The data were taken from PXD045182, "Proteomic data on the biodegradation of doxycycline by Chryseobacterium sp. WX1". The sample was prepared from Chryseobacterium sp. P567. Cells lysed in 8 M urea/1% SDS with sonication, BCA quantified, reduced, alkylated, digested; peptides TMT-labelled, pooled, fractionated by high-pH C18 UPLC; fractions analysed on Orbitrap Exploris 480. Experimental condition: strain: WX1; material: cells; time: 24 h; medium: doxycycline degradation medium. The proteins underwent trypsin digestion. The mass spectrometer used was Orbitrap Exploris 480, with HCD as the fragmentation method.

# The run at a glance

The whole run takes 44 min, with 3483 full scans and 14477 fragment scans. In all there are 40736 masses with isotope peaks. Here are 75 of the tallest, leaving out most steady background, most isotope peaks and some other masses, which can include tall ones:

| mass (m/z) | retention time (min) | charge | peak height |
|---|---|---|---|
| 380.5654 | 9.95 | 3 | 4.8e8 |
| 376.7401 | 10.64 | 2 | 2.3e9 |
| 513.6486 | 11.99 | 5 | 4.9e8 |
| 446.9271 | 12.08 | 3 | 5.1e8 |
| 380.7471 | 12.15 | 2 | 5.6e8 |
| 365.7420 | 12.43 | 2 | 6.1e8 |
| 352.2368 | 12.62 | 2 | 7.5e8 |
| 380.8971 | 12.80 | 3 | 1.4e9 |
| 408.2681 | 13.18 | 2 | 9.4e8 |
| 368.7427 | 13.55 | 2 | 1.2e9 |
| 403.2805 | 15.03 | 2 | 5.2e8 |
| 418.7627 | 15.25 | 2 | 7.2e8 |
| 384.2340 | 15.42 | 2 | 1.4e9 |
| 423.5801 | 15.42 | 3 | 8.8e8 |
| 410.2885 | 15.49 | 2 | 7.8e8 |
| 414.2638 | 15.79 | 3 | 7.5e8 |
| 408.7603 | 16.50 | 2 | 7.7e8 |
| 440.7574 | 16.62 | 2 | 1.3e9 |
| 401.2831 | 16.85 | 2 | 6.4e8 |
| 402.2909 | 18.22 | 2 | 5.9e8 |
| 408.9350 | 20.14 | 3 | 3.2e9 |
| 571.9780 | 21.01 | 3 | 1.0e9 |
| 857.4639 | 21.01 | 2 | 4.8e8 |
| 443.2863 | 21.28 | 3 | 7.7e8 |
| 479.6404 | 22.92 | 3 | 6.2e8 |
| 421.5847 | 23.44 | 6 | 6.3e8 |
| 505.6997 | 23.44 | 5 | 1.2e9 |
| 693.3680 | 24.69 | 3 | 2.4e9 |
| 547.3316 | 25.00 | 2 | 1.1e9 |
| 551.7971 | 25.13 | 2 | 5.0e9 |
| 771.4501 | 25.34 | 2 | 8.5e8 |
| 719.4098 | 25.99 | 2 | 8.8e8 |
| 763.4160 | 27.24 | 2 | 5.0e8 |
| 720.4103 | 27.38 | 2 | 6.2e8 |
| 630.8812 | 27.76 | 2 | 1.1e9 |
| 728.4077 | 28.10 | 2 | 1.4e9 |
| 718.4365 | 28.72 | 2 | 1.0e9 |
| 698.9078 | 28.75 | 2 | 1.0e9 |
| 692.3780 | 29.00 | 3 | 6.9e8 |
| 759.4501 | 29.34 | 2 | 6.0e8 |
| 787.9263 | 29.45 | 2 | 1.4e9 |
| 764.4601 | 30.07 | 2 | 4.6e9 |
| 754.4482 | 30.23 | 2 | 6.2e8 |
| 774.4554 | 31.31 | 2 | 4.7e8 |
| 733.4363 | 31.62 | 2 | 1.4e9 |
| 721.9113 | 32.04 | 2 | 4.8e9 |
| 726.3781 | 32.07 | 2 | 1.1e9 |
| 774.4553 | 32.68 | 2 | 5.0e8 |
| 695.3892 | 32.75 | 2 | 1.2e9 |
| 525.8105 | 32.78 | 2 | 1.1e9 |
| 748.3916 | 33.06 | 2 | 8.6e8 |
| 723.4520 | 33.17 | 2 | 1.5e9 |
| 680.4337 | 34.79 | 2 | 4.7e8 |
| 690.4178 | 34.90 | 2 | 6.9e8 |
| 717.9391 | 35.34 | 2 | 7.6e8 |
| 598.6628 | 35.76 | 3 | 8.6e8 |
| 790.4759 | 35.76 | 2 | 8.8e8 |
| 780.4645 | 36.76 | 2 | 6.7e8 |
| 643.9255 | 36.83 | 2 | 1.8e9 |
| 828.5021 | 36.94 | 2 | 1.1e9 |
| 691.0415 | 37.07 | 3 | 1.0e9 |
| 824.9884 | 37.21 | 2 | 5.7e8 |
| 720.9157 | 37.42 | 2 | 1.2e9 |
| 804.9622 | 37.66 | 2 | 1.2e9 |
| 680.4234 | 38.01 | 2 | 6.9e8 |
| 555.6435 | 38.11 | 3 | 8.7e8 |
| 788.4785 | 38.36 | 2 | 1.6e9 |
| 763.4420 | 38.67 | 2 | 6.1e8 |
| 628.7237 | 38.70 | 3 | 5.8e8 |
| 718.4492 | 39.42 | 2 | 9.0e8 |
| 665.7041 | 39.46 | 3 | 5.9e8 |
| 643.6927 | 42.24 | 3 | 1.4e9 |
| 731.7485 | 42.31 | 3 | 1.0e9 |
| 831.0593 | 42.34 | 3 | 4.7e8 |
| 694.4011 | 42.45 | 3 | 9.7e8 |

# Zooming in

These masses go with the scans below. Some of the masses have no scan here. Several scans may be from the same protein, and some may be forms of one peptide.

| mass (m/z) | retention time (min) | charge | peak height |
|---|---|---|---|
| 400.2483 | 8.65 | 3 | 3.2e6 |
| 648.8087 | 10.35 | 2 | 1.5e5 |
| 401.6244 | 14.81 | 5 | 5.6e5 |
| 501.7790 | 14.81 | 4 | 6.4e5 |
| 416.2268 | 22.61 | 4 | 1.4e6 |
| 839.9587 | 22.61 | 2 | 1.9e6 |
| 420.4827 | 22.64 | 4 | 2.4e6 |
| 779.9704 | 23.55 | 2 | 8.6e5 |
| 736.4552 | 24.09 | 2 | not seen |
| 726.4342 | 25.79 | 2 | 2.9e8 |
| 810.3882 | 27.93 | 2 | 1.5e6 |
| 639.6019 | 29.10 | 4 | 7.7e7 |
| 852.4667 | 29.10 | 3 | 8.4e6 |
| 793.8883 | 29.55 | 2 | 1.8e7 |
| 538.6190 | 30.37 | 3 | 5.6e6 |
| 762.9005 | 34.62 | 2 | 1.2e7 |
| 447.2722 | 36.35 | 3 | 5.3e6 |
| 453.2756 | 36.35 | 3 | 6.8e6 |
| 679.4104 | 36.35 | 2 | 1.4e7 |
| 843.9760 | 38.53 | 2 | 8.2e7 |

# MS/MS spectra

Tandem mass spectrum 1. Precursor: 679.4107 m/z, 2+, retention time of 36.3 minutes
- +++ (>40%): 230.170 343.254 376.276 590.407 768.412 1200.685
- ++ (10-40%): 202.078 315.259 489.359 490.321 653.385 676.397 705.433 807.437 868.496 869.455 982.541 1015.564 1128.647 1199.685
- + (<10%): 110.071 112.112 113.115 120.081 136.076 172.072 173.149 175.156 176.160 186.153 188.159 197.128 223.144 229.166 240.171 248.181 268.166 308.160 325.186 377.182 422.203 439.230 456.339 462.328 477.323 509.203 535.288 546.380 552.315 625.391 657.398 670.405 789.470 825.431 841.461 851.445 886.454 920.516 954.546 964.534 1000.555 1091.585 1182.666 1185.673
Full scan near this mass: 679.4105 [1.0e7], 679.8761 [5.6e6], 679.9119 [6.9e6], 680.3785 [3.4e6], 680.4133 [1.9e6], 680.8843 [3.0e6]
Possible identities:
1) (+229.16)-LFYDTIK(+229.16) (prob. 99%)
Assignments: 120.081 [imm(F)] | 136.076 [imm(Y)] | 230.170 [whole tag] | 315.259 [a1] | 343.254 [b1] | 376.276 [y1] | 462.328 [a2] | 489.359 [y2] | 490.321 [b2] | 590.407 [y3] | 625.391 [a3] | 653.385 [b3] | 670.405 [parent-18(2+)] | 705.433 [y4] | 768.412 [b4] | 841.461 [a5] | 851.445 [b5-18] | 868.496 [y5] | 869.455 [b5] | 954.546 [a6] | 964.534 [b6-18] | 982.541 [b6] | 1015.564 [y6]

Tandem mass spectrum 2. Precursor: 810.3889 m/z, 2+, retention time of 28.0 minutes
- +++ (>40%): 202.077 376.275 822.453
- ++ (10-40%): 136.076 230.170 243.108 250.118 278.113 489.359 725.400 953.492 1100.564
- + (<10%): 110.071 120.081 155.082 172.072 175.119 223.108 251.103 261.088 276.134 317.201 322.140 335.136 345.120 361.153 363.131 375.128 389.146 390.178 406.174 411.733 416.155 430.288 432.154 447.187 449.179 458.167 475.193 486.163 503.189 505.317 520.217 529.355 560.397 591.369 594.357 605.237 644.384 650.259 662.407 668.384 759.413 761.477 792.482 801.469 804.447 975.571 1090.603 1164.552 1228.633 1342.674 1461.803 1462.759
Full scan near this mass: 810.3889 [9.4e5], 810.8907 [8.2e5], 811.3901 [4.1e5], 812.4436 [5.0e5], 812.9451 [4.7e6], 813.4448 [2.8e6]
Possible identities:
1) NYNGAFMPGYEK(+229.16) (prob. 99%)
Assignments: 120.081 [imm(F)] | 136.076 [imm(Y)] | 155.082 [PG internal] | 172.072 [NG internal] | 230.170 [whole tag] | 243.108 [NGA internal] | 250.118 [a2] | 261.088 [b2-17] | 276.134 [GAF internal] | 278.113 [b2] | 335.136 [YNG internal] | 375.128 [b3-17] | 376.275 [y1] | 390.178 [NGAF internal] | 406.174 [YNGA internal] | 432.154 [b4-17] | 447.187 [PGYE internal] | 449.179 [b4] | 503.189 [b5-17] | 505.317 [y2] | 520.217 [b5] | 650.259 [b6-17] | 668.384 [y3] | 725.400 [y4] | 804.447 [y5-18] | 822.453 [y5] | 953.492 [y6] | 1100.564 [y7] | 1228.633 [y9] | 1342.674 [y10]

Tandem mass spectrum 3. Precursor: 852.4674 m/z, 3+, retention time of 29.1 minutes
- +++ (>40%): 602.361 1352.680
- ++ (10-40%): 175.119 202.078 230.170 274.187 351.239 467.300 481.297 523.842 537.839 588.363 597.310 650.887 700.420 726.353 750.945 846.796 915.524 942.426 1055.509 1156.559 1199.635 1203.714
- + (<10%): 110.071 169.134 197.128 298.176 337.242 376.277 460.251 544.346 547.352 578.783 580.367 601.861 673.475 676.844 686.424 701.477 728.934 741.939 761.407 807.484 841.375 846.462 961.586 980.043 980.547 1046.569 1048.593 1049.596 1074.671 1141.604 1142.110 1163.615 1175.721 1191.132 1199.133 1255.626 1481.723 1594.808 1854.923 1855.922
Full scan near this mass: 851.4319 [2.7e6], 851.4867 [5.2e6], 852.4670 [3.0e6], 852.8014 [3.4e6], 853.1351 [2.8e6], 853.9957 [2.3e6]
Possible identities:
1) (+229.16)-GGK(+229.16)PYLEPVTLTDEHGEVR (prob. 99%)
Assignments: 110.071 [imm(H)] | 169.134 [PV-28 internal] | 175.119 [y1] | 197.128 [PV internal] | 230.170 [whole tag] | 274.187 [y2] | 298.176 [PVT internal] | 351.239 [b3(2+)] | 460.251 [y4] | 481.297 [b5(2+)] | 537.839 [b6(2+)] | 578.783 [y10(2+)] | 597.310 [y5] | 602.361 [b7(2+)] | 650.887 [b8(2+)] | 673.475 [a3] | 676.844 [y12(2+)] | 700.420 [b9(2+)] | 701.477 [b3] | 726.353 [y6] | 741.939 [b10-18(2+)] | 750.945 [b10(2+)] | 807.484 [b11(2+)] | 841.375 [y7] | 846.462 [parent-18(3+)] | 846.796 [parent-17(3+)] | 915.524 [b13(2+)] | 942.426 [y8] | 961.586 [b5] | 980.043 [b14(2+)] | 980.547 [b14(2+) 13C] | 1055.509 [y9] | 1074.671 [b6] | 1141.604 [b17(2+)] | 1142.110 [b17(2+) 13C] | 1156.559 [y10] | 1175.721 [a7] | 1191.132 [b18(2+)] | 1203.714 [b7] | 1255.626 [y11] | 1352.680 [y12] | 1481.723 [y13] | 1594.808 [y14] | 1854.923 [y16] | 1855.922 [y16 13C]

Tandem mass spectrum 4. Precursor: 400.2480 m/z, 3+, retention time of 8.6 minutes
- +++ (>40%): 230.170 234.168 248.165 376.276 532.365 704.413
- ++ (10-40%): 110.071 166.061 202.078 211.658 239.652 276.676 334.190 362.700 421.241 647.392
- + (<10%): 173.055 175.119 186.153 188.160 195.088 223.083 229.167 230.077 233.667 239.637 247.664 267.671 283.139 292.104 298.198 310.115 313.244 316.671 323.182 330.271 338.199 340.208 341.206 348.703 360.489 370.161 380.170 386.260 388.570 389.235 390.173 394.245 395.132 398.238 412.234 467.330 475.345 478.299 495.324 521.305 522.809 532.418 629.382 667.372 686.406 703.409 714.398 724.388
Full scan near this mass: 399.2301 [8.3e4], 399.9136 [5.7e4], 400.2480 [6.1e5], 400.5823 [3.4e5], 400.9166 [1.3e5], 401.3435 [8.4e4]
Possible identities:
1) K(+229.16)HGDGVK(+229.16) (prob. 65%)
2) (+229.16)-KHGDGVK(+229.16) (prob. 30%)
The doubt is over which residue is modified.
Assignments, assuming the first: 110.071 [imm(H)] | 173.055 [GD internal] | 195.088 [HG internal] | 230.077 [GDG internal] | 230.170 [whole tag] | 239.652 [b2-17(2+)] | 248.165 [b2(2+)] | 267.671 [b3-18(2+)] | 276.676 [b3(2+)] | 310.115 [HGD internal] | 330.271 [a1] | 334.190 [b4(2+)] | 362.700 [b5(2+)] | 376.276 [y1] | 394.245 [parent-18(3+)] | 412.234 [b6(2+)] | 421.241 [y6(2+)] | 467.330 [a2] | 475.345 [y2] | 478.299 [b2-17] | 495.324 [b2] | 532.365 [y3] | 629.382 [y4-18] | 647.392 [y4] | 667.372 [b4] | 686.406 [y5-18] | 704.413 [y5] | 724.388 [b5]

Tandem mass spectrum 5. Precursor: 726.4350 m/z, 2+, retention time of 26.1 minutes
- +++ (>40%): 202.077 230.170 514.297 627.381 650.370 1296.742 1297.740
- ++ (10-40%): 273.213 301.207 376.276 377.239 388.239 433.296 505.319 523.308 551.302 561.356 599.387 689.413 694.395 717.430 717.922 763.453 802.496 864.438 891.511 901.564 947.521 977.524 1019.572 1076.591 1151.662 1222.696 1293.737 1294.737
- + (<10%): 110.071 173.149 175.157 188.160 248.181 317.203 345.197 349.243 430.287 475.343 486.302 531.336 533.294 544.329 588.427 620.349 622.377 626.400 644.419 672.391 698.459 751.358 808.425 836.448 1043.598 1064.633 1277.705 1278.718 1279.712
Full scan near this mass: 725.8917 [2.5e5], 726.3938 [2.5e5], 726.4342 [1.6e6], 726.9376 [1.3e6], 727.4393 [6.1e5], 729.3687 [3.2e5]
Possible identities:
1) (+229.16)-ASYVLQQGK(+229.16) (prob. 99%)
Assignments: 230.170 [whole tag] | 273.213 [a1] | 301.207 [b1] | 376.276 [y1] | 388.239 [b2] | 433.296 [y2] | 523.308 [a3] | 533.294 [b3-18] | 544.329 [y3-17] | 551.302 [b3] | 561.356 [y3] | 622.377 [a4] | 650.370 [b4] | 672.391 [y4-17] | 689.413 [y4] | 717.430 [parent-18(2+)] | 717.922 [parent-17(2+)] | 763.453 [b5] | 802.496 [y5] | 891.511 [b6] | 901.564 [y6] | 1019.572 [b7] | 1064.633 [y7] | 1076.591 [b8] | 1151.662 [y8]

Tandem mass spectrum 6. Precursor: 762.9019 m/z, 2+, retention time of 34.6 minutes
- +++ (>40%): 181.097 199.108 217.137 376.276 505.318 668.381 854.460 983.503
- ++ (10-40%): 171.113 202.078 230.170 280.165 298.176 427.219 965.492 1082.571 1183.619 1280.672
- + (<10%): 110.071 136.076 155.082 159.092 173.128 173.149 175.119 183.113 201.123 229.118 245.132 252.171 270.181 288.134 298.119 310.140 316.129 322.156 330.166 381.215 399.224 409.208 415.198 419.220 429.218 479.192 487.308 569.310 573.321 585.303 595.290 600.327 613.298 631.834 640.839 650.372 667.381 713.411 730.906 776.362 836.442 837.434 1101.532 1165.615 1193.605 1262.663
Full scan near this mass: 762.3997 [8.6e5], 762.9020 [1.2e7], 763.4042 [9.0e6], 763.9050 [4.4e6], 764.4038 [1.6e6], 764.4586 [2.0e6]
Possible identities:
1) MIPTVEWYEK(+229.16) (prob. 99%)
Assignments: 136.076 [imm(Y)] | 159.092 [imm(W)] | 171.113 [PT-28 internal] | 173.128 [TV-28 internal] | 181.097 [PT-18 internal] | 183.113 [TV-18 internal] | 199.108 [PT internal] | 201.123 [TV internal] | 217.137 [a2] | 229.118 [VE internal] | 230.170 [whole tag] | 245.132 [b2] | 280.165 [PTV-18 internal] | 288.134 [EW-28 internal] | 298.119 [EW-18 internal] | 298.176 [PTV internal] | 316.129 [EW internal] | 330.166 [TVE internal] | 376.276 [y1] | 415.198 [VEW internal] | 427.219 [PTVE internal] | 479.192 [EWY internal] | 487.308 [y2-18] | 505.318 [y2] | 613.298 [PTVEW internal] | 631.834 [y8-18(2+)] | 640.839 [y8(2+)] | 650.372 [y3-18] | 668.381 [y3] | 776.362 [PTVEWY internal] | 836.442 [y4-18] | 837.434 [y4-17] | 854.460 [y4] | 965.492 [y5-18] | 983.503 [y5] | 1082.571 [y6] | 1165.615 [y7-18] | 1183.619 [y7] | 1262.663 [y8-18] | 1280.672 [y8]

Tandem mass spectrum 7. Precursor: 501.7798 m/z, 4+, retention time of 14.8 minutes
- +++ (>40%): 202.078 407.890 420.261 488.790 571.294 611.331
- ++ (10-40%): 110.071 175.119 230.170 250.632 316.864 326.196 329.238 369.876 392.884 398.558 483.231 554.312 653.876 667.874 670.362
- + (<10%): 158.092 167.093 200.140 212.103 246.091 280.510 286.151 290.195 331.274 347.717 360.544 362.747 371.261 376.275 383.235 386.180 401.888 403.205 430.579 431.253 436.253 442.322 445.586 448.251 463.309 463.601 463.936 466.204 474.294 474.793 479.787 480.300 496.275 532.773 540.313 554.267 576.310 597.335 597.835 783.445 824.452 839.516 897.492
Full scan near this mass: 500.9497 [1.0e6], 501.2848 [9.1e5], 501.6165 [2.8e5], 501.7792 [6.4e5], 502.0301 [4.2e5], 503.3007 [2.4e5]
Possible identities:
1) (+229.16)-HK(+229.16)DHMNLVAPNNR (prob. 99%)
Assignments: 110.071 [imm(H)] | 158.092 [y1-17] | 175.119 [y1] | 212.103 [PN internal] | 230.170 [whole tag] | 246.091 [MN internal] | 250.632 [y4(2+)] | 280.510 [b3(3+)] | 286.151 [y5(2+)] | 326.196 [b4(3+)] | 362.747 [b2(2+)] | 369.876 [b5(3+)] | 386.180 [y3-17] | 403.205 [y3] | 407.890 [b6(3+)] | 420.261 [b3(2+)] | 445.586 [b7(3+)] | 479.787 [b4-18(2+)] | 483.231 [y4-17] | 488.790 [b4(2+)] | 554.267 [y5-17] | 554.312 [b5(2+)] | 571.294 [y5] | 611.331 [b6(2+)] | 667.874 [b7(2+)] | 670.362 [y6] | 783.445 [y7] | 839.516 [b3] | 897.492 [y8]

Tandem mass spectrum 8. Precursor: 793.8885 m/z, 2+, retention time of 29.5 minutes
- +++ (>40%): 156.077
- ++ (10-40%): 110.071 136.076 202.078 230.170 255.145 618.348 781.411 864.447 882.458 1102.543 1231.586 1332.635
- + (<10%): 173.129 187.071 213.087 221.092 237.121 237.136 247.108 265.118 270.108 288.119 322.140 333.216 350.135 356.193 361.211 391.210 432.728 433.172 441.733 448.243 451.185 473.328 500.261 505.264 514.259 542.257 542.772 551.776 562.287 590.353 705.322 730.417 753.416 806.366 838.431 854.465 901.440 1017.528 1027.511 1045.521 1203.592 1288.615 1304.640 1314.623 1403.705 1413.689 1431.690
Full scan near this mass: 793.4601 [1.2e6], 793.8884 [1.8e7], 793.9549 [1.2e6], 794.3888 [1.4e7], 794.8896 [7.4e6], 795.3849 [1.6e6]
Possible identities:
1) (+229.16)-MSGIYTYGETVH (prob. 99%)
Assignments: 110.071 [imm(H)] | 136.076 [imm(Y)] | 156.077 [y1] | 187.071 [GE internal] | 221.092 [YG internal] | 230.170 [whole tag] | 237.121 [YT-28 internal] | 237.136 [y2-18] | 247.108 [YT-18 internal] | 255.145 [y2] | 265.118 [YT internal] | 270.108 [GET-18 internal] | 288.119 [GET internal] | 322.140 [TYG internal] | 333.216 [a1] | 350.135 [YGE internal] | 356.193 [y3] | 361.211 [b1] | 448.243 [b2] | 451.185 [TYGE internal] | 505.264 [b3] | 542.257 [y5] | 590.353 [a4] | 618.348 [b4] | 705.322 [y6] | 753.416 [a5] | 781.411 [b5] | 806.366 [y7] | 854.465 [a6] | 864.447 [b6-18] | 882.458 [b6] | 1017.528 [a7] | 1027.511 [b7-18] | 1045.521 [b7] | 1102.543 [b8] | 1203.592 [a9] | 1231.586 [b9] | 1304.640 [a10] | 1314.623 [b10-18] | 1332.635 [b10] | 1403.705 [a11] | 1413.689 [b11-18] | 1431.690 [b11]

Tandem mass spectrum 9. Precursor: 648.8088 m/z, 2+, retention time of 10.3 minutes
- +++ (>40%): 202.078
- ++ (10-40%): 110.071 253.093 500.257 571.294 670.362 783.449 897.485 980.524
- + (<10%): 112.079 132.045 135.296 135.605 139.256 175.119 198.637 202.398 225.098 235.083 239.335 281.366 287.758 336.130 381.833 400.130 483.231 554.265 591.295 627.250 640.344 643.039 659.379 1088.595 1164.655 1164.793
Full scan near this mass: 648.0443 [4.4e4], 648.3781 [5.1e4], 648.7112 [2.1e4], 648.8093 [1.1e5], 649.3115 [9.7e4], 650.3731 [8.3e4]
Compared with scan 7, this peptide measures about 707.49 Da lighter. Shared peaks include scan 7's y1, y5, y6, y7 and y8.
Possible identities:
1) DHM(+15.99)NLVAPNNR (prob. 99%)
Assignments: 110.071 [imm(H)] | 175.119 [y1] | 225.098 [a2] | 235.083 [b2-18] | 253.093 [b2] | 336.130 [b3-64] | 400.130 [b3] | 483.231 [y4-17] | 500.257 [y4] | 554.265 [y5-17] | 571.294 [y5] | 591.295 [y10(2+)] | 627.250 [b5] | 670.362 [y6] | 783.449 [y7] | 897.485 [y8] | 980.524 [y9-64]

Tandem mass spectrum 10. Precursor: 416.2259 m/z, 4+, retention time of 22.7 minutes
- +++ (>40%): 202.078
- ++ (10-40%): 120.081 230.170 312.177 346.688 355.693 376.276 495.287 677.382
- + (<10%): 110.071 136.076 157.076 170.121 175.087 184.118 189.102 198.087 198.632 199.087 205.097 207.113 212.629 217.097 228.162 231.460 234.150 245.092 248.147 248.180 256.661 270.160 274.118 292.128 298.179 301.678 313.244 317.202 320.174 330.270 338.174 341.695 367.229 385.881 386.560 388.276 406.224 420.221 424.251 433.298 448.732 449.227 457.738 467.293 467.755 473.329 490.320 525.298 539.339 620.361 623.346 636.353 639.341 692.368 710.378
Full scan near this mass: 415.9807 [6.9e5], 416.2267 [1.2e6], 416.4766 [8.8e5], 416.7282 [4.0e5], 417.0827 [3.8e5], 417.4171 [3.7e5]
Possible identities:
1) (+229.16)-HGAQSFGAGN(-17.03)FK(+229.16) (prob. 70%)
2) something else (prob. 30%)
Assignments: 110.071 [imm(H)] | 120.081 [imm(F)] | 184.118 [b1(2+)] | 205.097 [FG internal] | 212.629 [b2(2+)] | 217.097 [N(-17.03)F-28 internal] | 230.170 [whole tag] | 245.092 [N(-17.03)F internal] | 248.147 [b3(2+)] | 274.118 [SFG-18 internal] | 292.128 [SFG internal] | 312.177 [b4(2+)] | 346.688 [b5-18(2+)] | 355.693 [b5(2+)] | 367.229 [b1] | 376.276 [y1] | 420.221 [b6-18(2+)] | 424.251 [b2] | 448.732 [b7-18(2+)] | 449.227 [b7-17(2+)] | 457.738 [b7(2+)] | 467.293 [a3] | 495.287 [b3] | 620.361 [y3] | 623.346 [b4] | 677.382 [y4] | 692.368 [b5-18] | 710.378 [b5]

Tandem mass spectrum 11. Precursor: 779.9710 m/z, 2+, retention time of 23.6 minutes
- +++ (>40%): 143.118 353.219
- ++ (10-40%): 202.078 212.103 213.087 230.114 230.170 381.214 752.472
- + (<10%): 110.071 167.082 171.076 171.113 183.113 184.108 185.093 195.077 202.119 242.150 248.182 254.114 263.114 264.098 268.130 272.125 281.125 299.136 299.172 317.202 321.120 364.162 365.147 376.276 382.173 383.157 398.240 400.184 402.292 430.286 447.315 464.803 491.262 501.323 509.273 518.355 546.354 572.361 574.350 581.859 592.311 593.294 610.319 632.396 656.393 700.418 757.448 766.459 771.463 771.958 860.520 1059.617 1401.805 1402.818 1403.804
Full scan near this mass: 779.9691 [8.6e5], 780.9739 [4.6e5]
Possible identities:
1) (+229.16)-SIAAQGGINAAK(+229.16) (prob. 90%)
Assignments: 230.170 [whole tag] | 317.202 [b1] | 376.276 [y1] | 402.292 [a2] | 430.286 [b2] | 447.315 [y2] | 501.323 [b3] | 518.355 [y3] | 572.361 [b4] | 632.396 [y4] | 700.418 [b5] | 757.448 [b6] | 771.463 [parent-17(2+)]

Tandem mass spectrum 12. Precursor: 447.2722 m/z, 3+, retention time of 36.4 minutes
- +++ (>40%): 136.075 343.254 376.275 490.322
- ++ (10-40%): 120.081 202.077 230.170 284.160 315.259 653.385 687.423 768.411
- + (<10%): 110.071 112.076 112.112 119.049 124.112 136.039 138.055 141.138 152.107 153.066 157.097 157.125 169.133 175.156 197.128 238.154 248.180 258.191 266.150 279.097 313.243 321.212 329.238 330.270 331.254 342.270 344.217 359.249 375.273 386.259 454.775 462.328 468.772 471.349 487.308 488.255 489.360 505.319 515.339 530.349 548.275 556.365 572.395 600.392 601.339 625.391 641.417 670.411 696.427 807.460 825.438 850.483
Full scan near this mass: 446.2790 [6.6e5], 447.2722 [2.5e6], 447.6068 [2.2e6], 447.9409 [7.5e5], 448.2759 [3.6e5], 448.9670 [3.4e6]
Compared with scan 1, this peptide measures about 18.01 Da lighter. Shared peaks include that scan's b1, b2, b3, b4, y1 and y2. Shifted by that mass: that scan's y3 to 572.395, y4 to 687.423, y5 to 850.483.
Possible identities:
1) (+229.16)-LFYDT(-18.01)IK(+229.16) (prob. 90%)
Assignments: 120.081 [imm(F)] | 136.075 [imm(Y)] | 169.133 [T(-18.01)I-28 internal] | 197.128 [T(-18.01)I internal] | 230.170 [whole tag] | 279.097 [YD internal] | 315.259 [a1] | 343.254 [b1] | 344.217 [y4(2+)] | 359.249 [y1-17] | 376.275 [y1] | 462.328 [a2] | 471.349 [y2-18] | 489.360 [y2] | 490.322 [b2] | 572.395 [y3] | 625.391 [a3] | 653.385 [b3] | 687.423 [y4] | 768.411 [b4] | 850.483 [y5]

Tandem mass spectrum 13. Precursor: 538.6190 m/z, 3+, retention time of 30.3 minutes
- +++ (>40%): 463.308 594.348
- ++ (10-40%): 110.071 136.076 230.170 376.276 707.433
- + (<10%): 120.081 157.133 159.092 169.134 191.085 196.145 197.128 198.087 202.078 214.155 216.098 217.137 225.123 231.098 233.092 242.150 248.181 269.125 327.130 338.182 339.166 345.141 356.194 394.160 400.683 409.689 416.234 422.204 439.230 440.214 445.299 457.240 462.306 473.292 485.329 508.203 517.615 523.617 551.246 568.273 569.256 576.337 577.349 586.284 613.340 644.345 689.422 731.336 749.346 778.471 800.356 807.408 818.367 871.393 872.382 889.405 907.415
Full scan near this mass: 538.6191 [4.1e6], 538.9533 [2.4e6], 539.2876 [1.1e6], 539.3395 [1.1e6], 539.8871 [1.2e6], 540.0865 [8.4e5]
Possible identities:
1) QINTEYSALMSK(+229.16) (prob. 99%)
Assignments: 136.076 [imm(Y)] | 198.087 [NT-18 internal] | 214.155 [a2] | 216.098 [NT internal] | 225.123 [b2-17] | 230.170 [whole tag] | 231.098 [TE internal] | 242.150 [b2] | 327.130 [NTE-18 internal] | 338.182 [b3-18] | 339.166 [b3-17] | 345.141 [NTE internal] | 356.194 [b3] | 376.276 [y1] | 394.160 [TEY internal] | 439.230 [b4-18] | 440.214 [b4-17] | 445.299 [y2-18] | 457.240 [b4] | 463.308 [y2] | 508.203 [NTEY internal] | 568.273 [b5-18] | 569.256 [b5-17] | 576.337 [y3-18] | 586.284 [b5] | 594.348 [y3] | 689.422 [y4-18] | 707.433 [y4] | 731.336 [b6-18] | 749.346 [b6] | 778.471 [y5] | 818.367 [b7-18] | 889.405 [b8-18] | 907.415 [b8]

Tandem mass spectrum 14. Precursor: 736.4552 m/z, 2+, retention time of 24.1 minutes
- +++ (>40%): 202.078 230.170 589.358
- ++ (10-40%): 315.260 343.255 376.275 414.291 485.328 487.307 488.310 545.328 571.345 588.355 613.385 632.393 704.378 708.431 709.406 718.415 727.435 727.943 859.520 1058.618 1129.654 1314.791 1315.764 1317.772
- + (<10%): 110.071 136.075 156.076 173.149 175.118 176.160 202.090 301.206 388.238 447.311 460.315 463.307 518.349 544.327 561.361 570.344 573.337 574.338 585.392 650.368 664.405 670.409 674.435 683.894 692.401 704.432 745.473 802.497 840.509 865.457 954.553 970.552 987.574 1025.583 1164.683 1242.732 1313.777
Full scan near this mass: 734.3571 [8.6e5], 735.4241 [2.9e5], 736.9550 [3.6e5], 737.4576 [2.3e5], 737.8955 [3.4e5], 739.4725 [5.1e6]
Against scan 11, the neutral mass is about 87.03 Da lighter. Shared peaks include that scan's y1, y2, y3 and y4. Shifted by that mass: that scan's b2 to 343.255 (b1 here), b3 to 414.291 (b2 here), b4 to 485.328 (b3 here), b5 to 613.385 (b4 here), b6 to 670.409 (b5 here).
Possible identities:
1) (+229.16)-IAAQGGINAAK(+229.16) (prob. 99%)
Assignments: 230.170 [whole tag] | 315.260 [a1] | 343.255 [b1] | 376.275 [y1] | 414.291 [b2] | 447.311 [y2] | 485.328 [b3] | 518.349 [y3] | 585.392 [a4] | 613.385 [b4] | 632.393 [y4] | 670.409 [b5] | 727.435 [b6] | 727.943 [parent-17(2+)] | 745.473 [y5] | 802.497 [y6] | 840.509 [b7] | 859.520 [y7] | 954.553 [b8] | 970.552 [y8-17] | 987.574 [y8] | 1025.583 [b9] | 1058.618 [y9] | 1129.654 [y10]

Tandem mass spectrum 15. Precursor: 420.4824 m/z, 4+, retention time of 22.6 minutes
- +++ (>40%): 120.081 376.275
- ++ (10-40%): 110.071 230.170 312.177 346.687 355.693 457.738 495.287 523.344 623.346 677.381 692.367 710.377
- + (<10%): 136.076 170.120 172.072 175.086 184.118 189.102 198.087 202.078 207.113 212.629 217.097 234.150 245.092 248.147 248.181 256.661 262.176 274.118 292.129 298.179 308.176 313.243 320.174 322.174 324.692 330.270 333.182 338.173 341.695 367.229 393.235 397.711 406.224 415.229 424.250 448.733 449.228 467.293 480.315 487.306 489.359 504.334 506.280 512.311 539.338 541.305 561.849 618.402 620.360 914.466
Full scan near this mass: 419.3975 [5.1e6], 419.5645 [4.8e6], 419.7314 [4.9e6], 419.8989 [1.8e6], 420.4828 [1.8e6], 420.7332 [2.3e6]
Possible identities:
1) (+229.16)-HGAQSFGAGNFK(+229.16) (prob. 99%)
Assignments: 110.071 [imm(H)] | 120.081 [imm(F)] | 172.072 [GN internal] | 184.118 [b1(2+)] | 212.629 [b2(2+)] | 230.170 [whole tag] | 248.147 [b3(2+)] | 262.176 [y2(2+)] | 274.118 [SFG-18 internal] | 292.129 [SFG internal] | 312.177 [b4(2+)] | 346.687 [b5-18(2+)] | 355.693 [b5(2+)] | 367.229 [b1] | 376.275 [y1] | 424.250 [b2] | 448.733 [b7-18(2+)] | 449.228 [b7-17(2+)] | 457.738 [b7(2+)] | 467.293 [a3] | 495.287 [b3] | 523.344 [y2] | 620.360 [y3-17] | 623.346 [b4] | 677.381 [y4-17] | 692.367 [b5-18] | 710.377 [b5] | 914.466 [b7]

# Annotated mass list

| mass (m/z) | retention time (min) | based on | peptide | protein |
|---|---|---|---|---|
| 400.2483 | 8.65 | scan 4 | K(+229.16)HGDGVK(+229.16) (site uncertain) | hppD |
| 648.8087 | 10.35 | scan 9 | DHM(+15.99)NLVAPNNR | succinate dehydrogenase (A0A411DI48) |
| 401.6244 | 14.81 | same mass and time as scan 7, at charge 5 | (+229.16)-HK(+229.16)DHMNLVAPNNR | succinate dehydrogenase (A0A411DI48) |
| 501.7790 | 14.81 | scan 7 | (+229.16)-HK(+229.16)DHMNLVAPNNR | succinate dehydrogenase (A0A411DI48) |
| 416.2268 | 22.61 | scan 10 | (+229.16)-HGAQSFGAGN(-17.03)FK(+229.16) (uncertain) | hppD, if the peptide is right |
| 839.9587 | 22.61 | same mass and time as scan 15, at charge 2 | (+229.16)-HGAQSFGAGNFK(+229.16) | hppD |
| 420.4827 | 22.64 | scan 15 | (+229.16)-HGAQSFGAGNFK(+229.16) | hppD |
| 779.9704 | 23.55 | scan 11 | (+229.16)-SIAAQGGINAAK(+229.16) | succinate dehydrogenase (A0A411DI48) |
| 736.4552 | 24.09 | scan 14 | (+229.16)-IAAQGGINAAK(+229.16) | succinate dehydrogenase (A0A411DI48) |
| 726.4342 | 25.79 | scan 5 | (+229.16)-ASYVLQQGK(+229.16) | hppD |
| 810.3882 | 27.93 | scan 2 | NYNGAFMPGYEK(+229.16) | hppD |
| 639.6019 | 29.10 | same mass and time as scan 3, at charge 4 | (+229.16)-GGK(+229.16)PYLEPVTLTDEHGEVR | a variant or close relative of hppD |
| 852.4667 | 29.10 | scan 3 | (+229.16)-GGK(+229.16)PYLEPVTLTDEHGEVR | a variant or close relative of hppD |
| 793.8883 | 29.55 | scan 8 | (+229.16)-MSGIYTYGETVH | hppD |
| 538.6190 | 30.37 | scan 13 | QINTEYSALMSK(+229.16) | hppD |
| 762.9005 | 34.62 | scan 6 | MIPTVEWYEK(+229.16) | hppD |
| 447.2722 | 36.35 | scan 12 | (+229.16)-LFYDT(-18.01)IK(+229.16) | succinate dehydrogenase (A0A411DI48) |
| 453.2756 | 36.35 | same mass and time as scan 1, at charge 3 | (+229.16)-LFYDTIK(+229.16) | succinate dehydrogenase (A0A411DI48) |
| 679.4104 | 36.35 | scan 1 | (+229.16)-LFYDTIK(+229.16) | succinate dehydrogenase (A0A411DI48) |
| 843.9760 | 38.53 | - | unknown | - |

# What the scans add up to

- Scans 1, 7, 9, 11, 12 and 14: 5 peptides of succinate dehydrogenase (EU348_02085, A0A411DI48, Chryseobacterium indologenes). These scans cover residues 20-32, 74-85 and 97-103 of its 670 residues.
- Scans 2, 3, 4, 5, 6, 8, 13 and 15: 8 peptides of 4-hydroxyphenylpyruvate dioxygenase (hppD, A0A411DQ73, Chryseobacterium indologenes) or of its close relatives. Scan 10 may belong here too.